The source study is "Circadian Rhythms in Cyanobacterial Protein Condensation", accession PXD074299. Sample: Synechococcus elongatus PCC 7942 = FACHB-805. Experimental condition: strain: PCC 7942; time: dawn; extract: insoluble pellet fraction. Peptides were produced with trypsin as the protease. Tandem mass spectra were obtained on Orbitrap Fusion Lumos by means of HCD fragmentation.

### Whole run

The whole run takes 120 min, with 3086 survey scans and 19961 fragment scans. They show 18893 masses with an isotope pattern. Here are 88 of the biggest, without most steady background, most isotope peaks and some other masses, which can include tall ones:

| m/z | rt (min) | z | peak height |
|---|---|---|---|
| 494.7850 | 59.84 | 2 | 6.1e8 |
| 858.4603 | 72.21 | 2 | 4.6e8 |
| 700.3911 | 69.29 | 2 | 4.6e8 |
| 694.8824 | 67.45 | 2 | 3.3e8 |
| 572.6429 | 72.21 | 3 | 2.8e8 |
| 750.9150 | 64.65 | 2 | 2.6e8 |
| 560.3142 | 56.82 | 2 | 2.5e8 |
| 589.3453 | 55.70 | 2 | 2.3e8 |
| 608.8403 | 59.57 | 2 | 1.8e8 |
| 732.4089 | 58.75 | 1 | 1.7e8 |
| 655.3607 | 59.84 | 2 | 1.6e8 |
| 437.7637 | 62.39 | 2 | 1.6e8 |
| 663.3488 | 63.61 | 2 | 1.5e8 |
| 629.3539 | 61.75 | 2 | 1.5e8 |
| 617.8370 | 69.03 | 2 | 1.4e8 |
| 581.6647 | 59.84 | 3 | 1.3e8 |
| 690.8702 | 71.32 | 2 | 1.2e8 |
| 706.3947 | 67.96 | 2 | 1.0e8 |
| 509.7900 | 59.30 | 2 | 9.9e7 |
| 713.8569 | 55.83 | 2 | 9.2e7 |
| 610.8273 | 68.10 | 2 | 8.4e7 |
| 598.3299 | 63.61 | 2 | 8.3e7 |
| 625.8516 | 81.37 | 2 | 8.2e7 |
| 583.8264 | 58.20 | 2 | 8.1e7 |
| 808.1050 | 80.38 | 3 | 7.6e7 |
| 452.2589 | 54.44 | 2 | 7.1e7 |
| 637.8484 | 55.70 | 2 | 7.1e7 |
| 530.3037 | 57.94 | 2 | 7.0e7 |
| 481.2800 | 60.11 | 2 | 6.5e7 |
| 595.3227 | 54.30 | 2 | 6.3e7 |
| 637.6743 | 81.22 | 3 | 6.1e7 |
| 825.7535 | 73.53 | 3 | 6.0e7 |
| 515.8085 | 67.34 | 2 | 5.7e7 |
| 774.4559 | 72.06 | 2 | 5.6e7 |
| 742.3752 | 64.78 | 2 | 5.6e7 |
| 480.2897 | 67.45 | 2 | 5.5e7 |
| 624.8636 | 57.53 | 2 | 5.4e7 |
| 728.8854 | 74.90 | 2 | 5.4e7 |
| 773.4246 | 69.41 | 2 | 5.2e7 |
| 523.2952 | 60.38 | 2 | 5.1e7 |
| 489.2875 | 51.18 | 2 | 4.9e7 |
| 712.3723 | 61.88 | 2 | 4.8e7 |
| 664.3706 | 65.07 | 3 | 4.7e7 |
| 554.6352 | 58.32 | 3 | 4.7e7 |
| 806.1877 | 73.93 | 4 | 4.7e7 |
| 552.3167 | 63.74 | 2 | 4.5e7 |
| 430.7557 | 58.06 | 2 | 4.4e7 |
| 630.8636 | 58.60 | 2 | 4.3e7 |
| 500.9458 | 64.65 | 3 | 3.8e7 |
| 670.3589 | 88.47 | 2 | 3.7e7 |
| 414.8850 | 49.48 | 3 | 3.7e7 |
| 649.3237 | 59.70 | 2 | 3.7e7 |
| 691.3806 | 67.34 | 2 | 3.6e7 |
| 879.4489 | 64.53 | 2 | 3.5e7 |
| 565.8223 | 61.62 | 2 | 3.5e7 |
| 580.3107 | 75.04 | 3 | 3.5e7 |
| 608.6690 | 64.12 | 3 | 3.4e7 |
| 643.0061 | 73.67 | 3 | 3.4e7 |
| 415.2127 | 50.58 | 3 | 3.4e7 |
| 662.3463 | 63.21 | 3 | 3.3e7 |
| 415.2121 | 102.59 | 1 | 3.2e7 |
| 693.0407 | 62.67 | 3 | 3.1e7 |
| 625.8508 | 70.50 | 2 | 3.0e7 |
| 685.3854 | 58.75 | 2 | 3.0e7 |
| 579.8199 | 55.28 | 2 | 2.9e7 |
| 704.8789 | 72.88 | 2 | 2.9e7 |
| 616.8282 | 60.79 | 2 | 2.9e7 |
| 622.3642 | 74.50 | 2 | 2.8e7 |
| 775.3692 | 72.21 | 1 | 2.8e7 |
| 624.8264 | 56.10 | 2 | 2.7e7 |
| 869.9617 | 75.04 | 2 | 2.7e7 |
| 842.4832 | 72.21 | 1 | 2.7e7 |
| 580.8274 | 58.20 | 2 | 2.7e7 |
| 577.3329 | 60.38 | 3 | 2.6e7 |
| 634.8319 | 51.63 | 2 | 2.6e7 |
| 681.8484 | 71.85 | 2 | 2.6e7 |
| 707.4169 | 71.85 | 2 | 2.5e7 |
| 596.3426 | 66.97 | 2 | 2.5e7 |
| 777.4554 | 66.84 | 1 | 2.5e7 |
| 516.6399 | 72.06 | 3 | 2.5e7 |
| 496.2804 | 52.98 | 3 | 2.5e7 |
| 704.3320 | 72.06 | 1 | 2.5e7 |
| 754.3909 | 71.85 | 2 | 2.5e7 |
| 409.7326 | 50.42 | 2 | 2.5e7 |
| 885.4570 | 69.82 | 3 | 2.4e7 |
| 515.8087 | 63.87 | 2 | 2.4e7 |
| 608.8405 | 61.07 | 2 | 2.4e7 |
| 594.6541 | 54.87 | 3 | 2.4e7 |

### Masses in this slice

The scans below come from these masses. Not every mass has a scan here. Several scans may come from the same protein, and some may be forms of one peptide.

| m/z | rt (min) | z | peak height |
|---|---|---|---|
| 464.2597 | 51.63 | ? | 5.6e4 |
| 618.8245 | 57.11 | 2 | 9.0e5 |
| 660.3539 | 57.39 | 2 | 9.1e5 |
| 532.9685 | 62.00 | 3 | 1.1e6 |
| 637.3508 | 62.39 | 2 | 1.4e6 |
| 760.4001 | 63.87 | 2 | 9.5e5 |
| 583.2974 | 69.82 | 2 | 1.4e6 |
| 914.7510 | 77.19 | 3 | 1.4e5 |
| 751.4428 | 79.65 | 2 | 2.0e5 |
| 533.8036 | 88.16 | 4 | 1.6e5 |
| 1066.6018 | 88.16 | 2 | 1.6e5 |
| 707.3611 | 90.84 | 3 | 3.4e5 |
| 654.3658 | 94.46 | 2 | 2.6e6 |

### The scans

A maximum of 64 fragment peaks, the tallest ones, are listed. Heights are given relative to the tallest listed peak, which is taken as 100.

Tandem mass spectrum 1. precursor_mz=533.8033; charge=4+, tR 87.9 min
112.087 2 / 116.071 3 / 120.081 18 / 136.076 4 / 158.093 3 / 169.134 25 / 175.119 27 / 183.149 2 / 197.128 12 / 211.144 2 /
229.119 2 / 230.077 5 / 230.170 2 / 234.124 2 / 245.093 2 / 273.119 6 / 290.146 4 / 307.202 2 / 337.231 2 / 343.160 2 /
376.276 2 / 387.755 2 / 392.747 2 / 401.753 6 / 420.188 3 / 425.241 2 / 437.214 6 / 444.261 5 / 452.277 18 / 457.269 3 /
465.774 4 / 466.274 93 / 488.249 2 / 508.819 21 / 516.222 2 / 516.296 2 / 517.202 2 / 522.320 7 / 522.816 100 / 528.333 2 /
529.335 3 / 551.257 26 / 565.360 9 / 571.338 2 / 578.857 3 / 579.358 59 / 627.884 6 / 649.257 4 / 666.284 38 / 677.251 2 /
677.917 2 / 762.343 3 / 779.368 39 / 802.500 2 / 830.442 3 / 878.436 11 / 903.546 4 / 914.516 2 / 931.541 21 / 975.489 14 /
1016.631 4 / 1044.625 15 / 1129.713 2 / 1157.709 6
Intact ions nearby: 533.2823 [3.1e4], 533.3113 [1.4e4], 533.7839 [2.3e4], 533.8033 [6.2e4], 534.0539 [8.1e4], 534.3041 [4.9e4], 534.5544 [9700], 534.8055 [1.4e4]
Likeliest peptide: [+229.1629]-RTTITELLPVIDNFDR (high, 99%)
Annotation: imm R-NH3 at 112.087, imm F at 120.081, y1-NH3 at 158.093, int(PV-CO) at 169.134, y1 at 175.119, int(LP-CO) at 183.149, int(PV) at 197.128, int(LP) at 211.144, int(ID) at 229.119, int(DN) at 230.077, tag ion at 230.170, y2-NH3 at 273.119, y2 at 290.146, int(IDN) at 343.160, b5-H2O^2 at 392.747, b5^2 at 401.753, y3-NH3 at 420.188, int(PVID) at 425.241, y3 at 437.214, b6-H2O^2 at 457.269, b6^2 at 466.274, y8^2 at 488.249, b7^2 at 522.816, y4 at 551.257, b3-NH3 at 571.338, b8^2 at 579.358, b9^2 at 627.884, y5-NH3 at 649.257, y5 at 666.284, y6-NH3 at 762.343, y6 at 779.368, b5 at 802.500, y7 at 878.436, a6 at 903.546, b6-NH3 at 914.516, b6 at 931.541, y8 at 975.489, a7 at 1016.631, b7 at 1044.625, a8 at 1129.713, b8 at 1157.709

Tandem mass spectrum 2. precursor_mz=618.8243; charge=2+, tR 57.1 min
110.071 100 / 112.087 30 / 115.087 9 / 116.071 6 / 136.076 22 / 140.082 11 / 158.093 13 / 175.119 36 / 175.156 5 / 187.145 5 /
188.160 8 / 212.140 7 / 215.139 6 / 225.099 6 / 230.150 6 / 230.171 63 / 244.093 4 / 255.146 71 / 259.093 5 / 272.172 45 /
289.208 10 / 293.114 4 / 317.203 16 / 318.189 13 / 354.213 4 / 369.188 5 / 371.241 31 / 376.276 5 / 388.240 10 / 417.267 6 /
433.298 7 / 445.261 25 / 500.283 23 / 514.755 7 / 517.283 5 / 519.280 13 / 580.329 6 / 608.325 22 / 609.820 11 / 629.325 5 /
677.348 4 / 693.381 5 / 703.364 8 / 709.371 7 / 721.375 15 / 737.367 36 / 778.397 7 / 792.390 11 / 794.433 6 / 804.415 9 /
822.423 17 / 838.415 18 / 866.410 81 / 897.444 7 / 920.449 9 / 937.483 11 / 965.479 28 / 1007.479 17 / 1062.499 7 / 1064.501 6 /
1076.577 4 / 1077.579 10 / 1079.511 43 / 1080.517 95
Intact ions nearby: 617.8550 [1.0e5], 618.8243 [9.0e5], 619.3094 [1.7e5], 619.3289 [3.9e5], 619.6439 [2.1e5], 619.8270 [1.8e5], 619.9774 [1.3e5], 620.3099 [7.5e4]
Likeliest peptide: [+229.1629]-SQYEEVPR (high, 99%)
Annotation: imm R-NH3 at 112.087, imm Y at 136.076, y1-NH3 at 158.093, y1 at 175.119, tag ion at 230.171, y2-NH3 at 255.146, int(EE) at 259.093, y2 at 272.172, a1 at 289.208, int(YE) at 293.114, b1 at 317.203, y3-NH3 at 354.213, y3 at 371.241, a2 at 417.267, b2 at 445.261, y4 at 500.283, a3 at 580.329, b3 at 608.325, precursor-H2O^2 at 609.820, y5 at 629.325, a4 at 709.371, b4 at 737.367, y6 at 792.390, a5 at 838.415, b5 at 866.410, y7 at 920.449, a6 at 937.483, b6 at 965.479

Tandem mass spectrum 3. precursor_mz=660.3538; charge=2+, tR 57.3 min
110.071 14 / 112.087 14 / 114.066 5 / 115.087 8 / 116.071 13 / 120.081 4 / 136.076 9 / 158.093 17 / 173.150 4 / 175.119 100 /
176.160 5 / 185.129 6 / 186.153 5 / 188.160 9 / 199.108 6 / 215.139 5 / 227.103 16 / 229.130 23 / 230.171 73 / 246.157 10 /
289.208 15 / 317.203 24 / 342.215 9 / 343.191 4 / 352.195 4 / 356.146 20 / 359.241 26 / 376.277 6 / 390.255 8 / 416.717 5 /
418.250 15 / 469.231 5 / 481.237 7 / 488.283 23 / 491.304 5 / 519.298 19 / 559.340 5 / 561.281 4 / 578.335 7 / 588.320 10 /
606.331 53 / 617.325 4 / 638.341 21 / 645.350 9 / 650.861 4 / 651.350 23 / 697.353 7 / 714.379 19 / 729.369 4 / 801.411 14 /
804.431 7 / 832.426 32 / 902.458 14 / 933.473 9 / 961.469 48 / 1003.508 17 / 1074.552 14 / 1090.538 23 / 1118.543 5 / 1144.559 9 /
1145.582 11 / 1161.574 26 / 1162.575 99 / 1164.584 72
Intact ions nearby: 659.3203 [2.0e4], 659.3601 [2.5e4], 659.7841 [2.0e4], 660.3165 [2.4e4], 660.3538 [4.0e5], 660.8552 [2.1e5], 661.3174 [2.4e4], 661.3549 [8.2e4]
Likeliest peptide: [+229.1629]-STTSPEELAR (high, 99%)
Annotation: imm R-NH3 at 112.087, y1-NH3 at 158.093, y1 at 175.119, int(LA) at 185.129, int(PE-CO) at 199.108, int(PE) at 227.103, y2-NH3 at 229.130, tag ion at 230.171, y2 at 246.157, a1 at 289.208, b1 at 317.203, y3-NH3 at 342.215, int(PEE) at 356.146, y3 at 359.241, a2 at 390.255, b2 at 418.250, int(PEEL) at 469.231, y4 at 488.283, a3 at 491.304, b3 at 519.298, a4 at 578.335, b4-H2O at 588.320, b4 at 606.331, y5 at 617.325, precursor-H2O^2 at 651.350, y6-NH3 at 697.353, y6 at 714.379, y7 at 801.411, a6 at 804.431, b6 at 832.426, y8 at 902.458, a7 at 933.473, b7 at 961.469, y9 at 1003.508, b8 at 1074.552, b9 at 1145.582

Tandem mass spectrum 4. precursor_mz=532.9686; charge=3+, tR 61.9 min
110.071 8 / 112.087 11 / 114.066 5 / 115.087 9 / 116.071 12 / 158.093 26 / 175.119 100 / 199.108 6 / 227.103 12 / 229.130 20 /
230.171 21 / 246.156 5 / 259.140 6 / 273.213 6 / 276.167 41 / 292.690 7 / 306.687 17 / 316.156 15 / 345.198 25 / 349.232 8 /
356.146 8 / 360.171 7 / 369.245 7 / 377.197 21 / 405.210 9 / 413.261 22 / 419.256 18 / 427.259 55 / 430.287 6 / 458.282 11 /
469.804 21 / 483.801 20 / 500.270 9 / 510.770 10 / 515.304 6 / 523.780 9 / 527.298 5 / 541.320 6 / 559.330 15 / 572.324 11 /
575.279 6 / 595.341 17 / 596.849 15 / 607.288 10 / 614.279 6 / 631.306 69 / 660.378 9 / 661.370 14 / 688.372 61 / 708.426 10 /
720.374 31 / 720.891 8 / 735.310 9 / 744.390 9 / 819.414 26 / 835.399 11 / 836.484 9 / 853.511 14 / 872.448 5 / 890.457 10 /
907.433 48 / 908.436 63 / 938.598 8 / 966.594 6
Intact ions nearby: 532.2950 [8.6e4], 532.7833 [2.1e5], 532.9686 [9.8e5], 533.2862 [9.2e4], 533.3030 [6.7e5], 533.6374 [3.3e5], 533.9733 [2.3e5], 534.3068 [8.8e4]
Likeliest peptide: [+229.1629]-RPEIQIPEETR (high, 99%)
Annotation: imm R-NH3 at 112.087, y1-NH3 at 158.093, y1 at 175.119, int(PE-CO) at 199.108, int(PE) at 227.103, tag ion at 230.171, y2-NH3 at 259.140, y2 at 276.167, b3^2 at 306.687, y5^2 at 316.156, int(PEE) at 356.146, y3 at 405.210, b5^2 at 427.259, b6^2 at 483.801, precursor-NH3^3 at 527.298, b3-NH3 at 595.341, b8^2 at 596.849, y5-NH3 at 614.279, y5 at 631.306, b9^2 at 661.370, b4-NH3 at 708.426, y6 at 744.390, b5-NH3 at 836.484, b5 at 853.511, y7 at 872.448, a6 at 938.598, b6 at 966.594
Probably mixed in: [+229.1629]-DLTEMAR (2+), giving y2 at 246.156, y3 at 377.197, b2 at 458.282, b3 at 559.330, y5 at 607.288, b4 at 688.372, y6 at 720.374, b5 at 819.414, b6 at 890.457

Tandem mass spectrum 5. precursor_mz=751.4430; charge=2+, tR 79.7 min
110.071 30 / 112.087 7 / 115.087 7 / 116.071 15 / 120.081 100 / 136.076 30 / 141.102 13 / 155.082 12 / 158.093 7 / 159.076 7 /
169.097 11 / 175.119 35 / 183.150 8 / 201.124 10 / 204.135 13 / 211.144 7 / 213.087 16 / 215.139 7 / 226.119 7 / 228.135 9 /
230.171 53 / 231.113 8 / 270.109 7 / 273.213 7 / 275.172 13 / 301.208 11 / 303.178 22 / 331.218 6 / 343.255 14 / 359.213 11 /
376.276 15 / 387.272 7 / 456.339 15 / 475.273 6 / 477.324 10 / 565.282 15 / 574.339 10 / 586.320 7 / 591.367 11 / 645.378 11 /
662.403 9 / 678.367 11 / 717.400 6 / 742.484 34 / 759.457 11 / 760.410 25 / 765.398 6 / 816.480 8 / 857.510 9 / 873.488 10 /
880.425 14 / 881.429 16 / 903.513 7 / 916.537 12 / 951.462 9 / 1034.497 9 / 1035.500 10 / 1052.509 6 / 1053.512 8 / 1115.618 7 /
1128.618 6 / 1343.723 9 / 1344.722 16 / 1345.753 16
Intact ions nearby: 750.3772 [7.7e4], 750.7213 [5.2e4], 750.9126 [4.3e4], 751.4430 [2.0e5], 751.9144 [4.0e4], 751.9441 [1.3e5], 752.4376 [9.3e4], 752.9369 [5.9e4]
Likeliest peptide: [+229.1629]-SLRRDSGNVIR (medium, 75%); another sequence or form (very low, 25%)
Annotation: imm R-NH3 at 112.087, y1-NH3 at 158.093, y1 at 175.119, tag ion at 230.171, y3 at 387.272, y6 at 645.378, b4 at 742.484, y7 at 760.410, b5 at 857.510, b8 at 1115.618

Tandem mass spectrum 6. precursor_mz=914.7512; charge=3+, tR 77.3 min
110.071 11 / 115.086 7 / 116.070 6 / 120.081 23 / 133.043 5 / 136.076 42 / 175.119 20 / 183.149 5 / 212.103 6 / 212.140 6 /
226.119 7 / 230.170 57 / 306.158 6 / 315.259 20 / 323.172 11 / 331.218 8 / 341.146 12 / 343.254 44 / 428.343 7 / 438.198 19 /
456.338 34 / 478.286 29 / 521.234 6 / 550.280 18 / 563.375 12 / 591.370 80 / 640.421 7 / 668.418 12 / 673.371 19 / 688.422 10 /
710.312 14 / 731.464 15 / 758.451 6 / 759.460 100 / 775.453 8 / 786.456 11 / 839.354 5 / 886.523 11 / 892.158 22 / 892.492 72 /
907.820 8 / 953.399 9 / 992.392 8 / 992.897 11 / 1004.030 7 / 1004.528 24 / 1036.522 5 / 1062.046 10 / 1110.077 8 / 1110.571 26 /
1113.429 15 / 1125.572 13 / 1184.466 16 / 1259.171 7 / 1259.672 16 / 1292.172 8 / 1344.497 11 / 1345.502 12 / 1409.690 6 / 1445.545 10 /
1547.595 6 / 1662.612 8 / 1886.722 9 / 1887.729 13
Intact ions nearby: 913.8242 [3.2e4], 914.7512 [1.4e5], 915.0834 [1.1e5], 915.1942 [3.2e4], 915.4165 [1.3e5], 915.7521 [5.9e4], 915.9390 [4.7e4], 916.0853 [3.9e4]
Likeliest peptide: [+229.1629]-TFIPAPPQDTTC[+57.0215]AC[+57.0215]NEC[+57.0215]PFMR (high, 99%)
Annotation: imm F at 120.081, imm C(cam) at 133.043, y1 at 175.119, tag ion at 230.170, y2 at 306.158, int(PPQ) at 323.172, b1 at 331.218, int(PQD) at 341.146, int(PPQD) at 438.198, b2 at 478.286, y4 at 550.280, a3 at 563.375, b3 at 591.370, b4 at 688.422, y5 at 710.312, a5 at 731.464, b5 at 759.460, y6 at 839.354, y7 at 953.399, y16^2 at 992.392, y16^2 13C at 992.897, y8 at 1113.429, y9 at 1184.466, y10 at 1344.497, y10 13C at 1345.502, y11 at 1445.545, y15 at 1886.722, y15 13C at 1887.729

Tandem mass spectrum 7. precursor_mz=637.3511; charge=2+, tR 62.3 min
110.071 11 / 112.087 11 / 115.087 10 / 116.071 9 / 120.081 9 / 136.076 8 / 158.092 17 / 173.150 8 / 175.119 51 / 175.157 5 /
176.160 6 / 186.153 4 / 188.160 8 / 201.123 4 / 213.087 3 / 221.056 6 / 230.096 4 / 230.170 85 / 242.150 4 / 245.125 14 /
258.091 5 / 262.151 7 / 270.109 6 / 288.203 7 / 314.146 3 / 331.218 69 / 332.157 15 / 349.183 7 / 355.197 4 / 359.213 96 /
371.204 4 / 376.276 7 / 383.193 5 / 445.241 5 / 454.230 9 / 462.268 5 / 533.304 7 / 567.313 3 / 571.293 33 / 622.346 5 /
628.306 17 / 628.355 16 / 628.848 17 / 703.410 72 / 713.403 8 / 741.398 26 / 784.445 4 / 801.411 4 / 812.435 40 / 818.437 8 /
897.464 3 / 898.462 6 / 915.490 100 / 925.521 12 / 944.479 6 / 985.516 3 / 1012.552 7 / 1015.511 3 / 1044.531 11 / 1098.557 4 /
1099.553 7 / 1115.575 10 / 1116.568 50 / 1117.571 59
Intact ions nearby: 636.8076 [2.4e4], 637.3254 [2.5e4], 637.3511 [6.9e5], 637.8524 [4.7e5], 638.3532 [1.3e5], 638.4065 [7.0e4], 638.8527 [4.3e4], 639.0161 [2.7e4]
Likeliest peptide: [+229.1629]-EPDGLALSSR (high, 99%)
Annotation: imm R-NH3 at 112.087, y1-NH3 at 158.092, y1 at 175.119, int(LS) at 201.123, int(PD) at 213.087, tag ion at 230.170, int(GLA) at 242.150, y2-NH3 at 245.125, y2 at 262.151, int(PDG) at 270.109, a1 at 331.218, y3-NH3 at 332.157, y3 at 349.183, b1 at 359.213, int(PDGL) at 383.193, y4-NH3 at 445.241, int(PDGLA) at 454.230, y4 at 462.268, y5 at 533.304, int(PDGLAL) at 567.313, b3 at 571.293, y7 at 703.410, a5 at 713.403, b5 at 741.398, a6 at 784.445, y8-NH3 at 801.411, b6 at 812.435, y8 at 818.437, y9-NH3 at 898.462, y9 at 915.490, b7 at 925.521, b8 at 1012.552

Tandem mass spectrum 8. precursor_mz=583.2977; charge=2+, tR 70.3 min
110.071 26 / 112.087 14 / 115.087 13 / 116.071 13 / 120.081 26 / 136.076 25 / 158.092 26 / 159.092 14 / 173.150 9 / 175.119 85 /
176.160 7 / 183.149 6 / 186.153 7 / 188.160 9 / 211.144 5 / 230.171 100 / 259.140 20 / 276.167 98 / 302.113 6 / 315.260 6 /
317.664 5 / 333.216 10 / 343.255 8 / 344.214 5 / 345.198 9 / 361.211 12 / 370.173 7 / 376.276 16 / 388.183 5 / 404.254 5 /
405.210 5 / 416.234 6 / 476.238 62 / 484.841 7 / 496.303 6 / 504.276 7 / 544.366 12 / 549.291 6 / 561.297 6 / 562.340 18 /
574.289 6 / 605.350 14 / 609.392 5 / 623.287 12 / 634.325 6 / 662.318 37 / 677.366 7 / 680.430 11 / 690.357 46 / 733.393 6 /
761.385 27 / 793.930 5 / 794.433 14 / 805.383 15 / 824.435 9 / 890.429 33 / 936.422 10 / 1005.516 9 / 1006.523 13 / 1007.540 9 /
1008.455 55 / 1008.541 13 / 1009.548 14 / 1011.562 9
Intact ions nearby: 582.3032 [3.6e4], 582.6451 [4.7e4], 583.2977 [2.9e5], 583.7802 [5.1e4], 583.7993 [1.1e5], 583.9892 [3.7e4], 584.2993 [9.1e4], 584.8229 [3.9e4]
Likeliest peptide: [+229.1629]-MDWVETR (high, 99%)
Annotation: imm R-NH3 at 112.087, y1-NH3 at 158.092, imm W at 159.092, y1 at 175.119, tag ion at 230.171, y2-NH3 at 259.140, y2 at 276.167, int(DW) at 302.113, a1 at 333.216, b1 at 361.211, y3-NH3 at 388.183, y3 at 405.210, b2 at 476.238, y4 at 504.276, precursor-H2O^2 at 574.289, a3 at 634.325, b3 at 662.318, y5 at 690.357, a4 at 733.393, b4 at 761.385, y6 at 805.383, b5 at 890.429

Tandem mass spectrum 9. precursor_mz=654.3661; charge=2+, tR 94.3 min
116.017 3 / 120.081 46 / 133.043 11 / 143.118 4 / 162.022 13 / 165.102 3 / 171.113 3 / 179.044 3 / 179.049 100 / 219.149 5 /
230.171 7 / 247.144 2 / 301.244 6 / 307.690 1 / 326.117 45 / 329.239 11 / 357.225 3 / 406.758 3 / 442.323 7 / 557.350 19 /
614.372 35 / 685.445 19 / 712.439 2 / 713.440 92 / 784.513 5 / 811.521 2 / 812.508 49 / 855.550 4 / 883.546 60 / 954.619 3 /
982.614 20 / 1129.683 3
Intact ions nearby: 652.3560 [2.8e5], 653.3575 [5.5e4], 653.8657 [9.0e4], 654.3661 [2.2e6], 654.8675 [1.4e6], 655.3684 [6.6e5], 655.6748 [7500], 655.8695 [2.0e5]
Likeliest peptide: [+229.1629]-VLDGVVAVFC[+57.0215] (high, 99%)
Annotation: imm F at 120.081, imm C(cam) at 133.043, int(VA-CO) at 143.118, int(VA) at 171.113, y1 at 179.049, int(VF-CO) at 219.149, tag ion at 230.171, int(VF) at 247.144, a1 at 301.244, y2 at 326.117, b1 at 329.239, b2 at 442.323, b3 at 557.350, b4 at 614.372, a5 at 685.445, b5 at 713.440, a6 at 784.513, b6 at 812.508, a7 at 855.550, b7 at 883.546, a8 at 954.619, b8 at 982.614, b9 at 1129.683

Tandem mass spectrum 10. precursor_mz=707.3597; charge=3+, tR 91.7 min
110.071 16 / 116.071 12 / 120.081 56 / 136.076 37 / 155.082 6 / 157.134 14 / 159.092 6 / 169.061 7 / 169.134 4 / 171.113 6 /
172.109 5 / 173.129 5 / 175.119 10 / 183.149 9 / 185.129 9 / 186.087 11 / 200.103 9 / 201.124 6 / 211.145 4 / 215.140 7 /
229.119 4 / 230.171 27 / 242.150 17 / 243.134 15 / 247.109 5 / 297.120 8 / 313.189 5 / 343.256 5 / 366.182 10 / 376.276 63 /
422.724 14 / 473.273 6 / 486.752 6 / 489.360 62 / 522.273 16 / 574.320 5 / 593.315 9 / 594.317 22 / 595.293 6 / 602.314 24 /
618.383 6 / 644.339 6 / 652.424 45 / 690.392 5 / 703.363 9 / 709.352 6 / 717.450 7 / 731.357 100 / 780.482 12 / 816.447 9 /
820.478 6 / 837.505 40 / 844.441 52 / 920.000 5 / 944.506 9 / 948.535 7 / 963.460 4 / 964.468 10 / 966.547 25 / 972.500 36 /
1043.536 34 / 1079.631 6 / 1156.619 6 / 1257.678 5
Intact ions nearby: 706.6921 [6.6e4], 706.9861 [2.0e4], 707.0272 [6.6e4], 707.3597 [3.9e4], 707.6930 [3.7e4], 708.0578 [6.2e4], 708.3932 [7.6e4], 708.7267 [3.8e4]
Likeliest peptide: unknown
Several fragments fit a peptide of similar m/z: [+229.1629]-GWEELQALEGQYLK[+229.1629] (3+), giving y1 at 376.276, b2 at 473.273, y2 at 489.360, b3 at 602.314, y3 at 652.424, b4 at 731.357, y4 at 780.482, y5 at 837.505, b5 at 844.441, y6 at 966.547, b6 at 972.500, b7 at 1043.536, y7 at 1079.631, b8 at 1156.619

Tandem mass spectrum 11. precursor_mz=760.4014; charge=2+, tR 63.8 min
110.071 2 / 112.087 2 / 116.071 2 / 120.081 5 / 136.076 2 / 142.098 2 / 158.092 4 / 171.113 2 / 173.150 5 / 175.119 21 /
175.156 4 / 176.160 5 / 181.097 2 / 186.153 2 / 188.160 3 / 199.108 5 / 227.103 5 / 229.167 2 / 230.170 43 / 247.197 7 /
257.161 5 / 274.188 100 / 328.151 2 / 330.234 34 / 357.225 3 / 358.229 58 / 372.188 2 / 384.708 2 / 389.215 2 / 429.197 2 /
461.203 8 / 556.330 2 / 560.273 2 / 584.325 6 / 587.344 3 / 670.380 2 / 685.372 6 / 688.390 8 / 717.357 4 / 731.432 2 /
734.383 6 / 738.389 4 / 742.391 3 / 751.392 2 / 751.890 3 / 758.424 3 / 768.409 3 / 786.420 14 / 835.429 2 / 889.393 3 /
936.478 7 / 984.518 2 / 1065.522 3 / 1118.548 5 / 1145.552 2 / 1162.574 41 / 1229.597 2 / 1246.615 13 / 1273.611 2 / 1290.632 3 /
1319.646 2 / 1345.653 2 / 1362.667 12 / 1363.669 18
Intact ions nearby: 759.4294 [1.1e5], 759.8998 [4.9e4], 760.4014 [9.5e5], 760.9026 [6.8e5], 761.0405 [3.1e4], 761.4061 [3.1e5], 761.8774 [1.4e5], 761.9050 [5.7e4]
Likeliest peptide: [+229.1629]-QPETTPTFDVR (high, 99%)
Annotation: imm R-NH3 at 112.087, imm F at 120.081, y1-NH3 at 158.092, int(TP-CO) at 171.113, y1 at 175.119, int(TP-H2O) at 181.097, int(TP) at 199.108, int(PE) at 227.103, tag ion at 230.170, y2-NH3 at 257.161, y2 at 274.188, int(PET) at 328.151, a1 at 330.234, b1 at 358.229, y3-NH3 at 372.188, y3 at 389.215, int(PETT) at 429.197, int(PTFD) at 461.203, a3 at 556.330, int(PTFDV) at 560.273, b3 at 584.325, b4 at 685.372, y6-NH3 at 717.357, y6 at 734.383, precursor-H2O^2 at 751.392, precursor-NH3^2 at 751.890, a5 at 758.424, b5-H2O at 768.409, b5 at 786.420, y7 at 835.429, y8 at 936.478, b7 at 984.518, y9 at 1065.522, y10-NH3 at 1145.552, y10 at 1162.574, b9-NH3 at 1229.597, b9 at 1246.615

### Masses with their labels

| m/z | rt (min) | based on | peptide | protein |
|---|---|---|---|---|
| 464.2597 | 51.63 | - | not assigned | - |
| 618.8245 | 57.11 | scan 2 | [+229.1629]-SQYEEVPR | fusA |
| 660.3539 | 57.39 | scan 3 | [+229.1629]-STTSPEELAR | thiE |
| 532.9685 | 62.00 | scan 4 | [+229.1629]-RPEIQIPEETR | nadA |
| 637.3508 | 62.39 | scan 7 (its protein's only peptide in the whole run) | [+229.1629]-EPDGLALSSR | panC/cmk (rests on one peptide) |
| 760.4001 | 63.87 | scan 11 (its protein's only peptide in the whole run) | [+229.1629]-QPETTPTFDVR | fni (rests on one peptide) |
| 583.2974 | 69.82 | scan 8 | [+229.1629]-MDWVETR | thiE |
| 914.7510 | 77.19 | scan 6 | [+229.1629]-TFIPAPPQDTTC[+57.0215]AC[+57.0215]NEC[+57.0215]PFMR | nadA |
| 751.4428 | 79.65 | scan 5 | [+229.1629]-SLRRDSGNVIR (uncertain) | rplN, if the peptide is right |
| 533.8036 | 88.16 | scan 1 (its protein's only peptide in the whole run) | [+229.1629]-RTTITELLPVIDNFDR | grpE (rests on one peptide) |
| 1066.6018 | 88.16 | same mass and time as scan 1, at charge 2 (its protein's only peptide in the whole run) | [+229.1629]-RTTITELLPVIDNFDR | grpE (rests on one peptide) |
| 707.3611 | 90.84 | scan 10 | not assigned | - |
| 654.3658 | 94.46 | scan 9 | [+229.1629]-VLDGVVAVFC[+57.0215] | fusA |

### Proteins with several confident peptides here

- Scans 2 and 9: 2 peptides of Elongation factor G (fusA, Q31PV4). These scans cover residues 98-107 and 673-680 of its 694 residues.
- Scans 3 and 8: 2 peptides of Thiamine-phosphate synthase (thiE, Q31PD2). These scans cover residues 7-13 and 247-256 of its 343 residues.
- Scans 4 and 6: 2 peptides of Quinolinate synthase (nadA, Q9L790). These scans cover residues 260-280 and 295-305 of its 320 residues.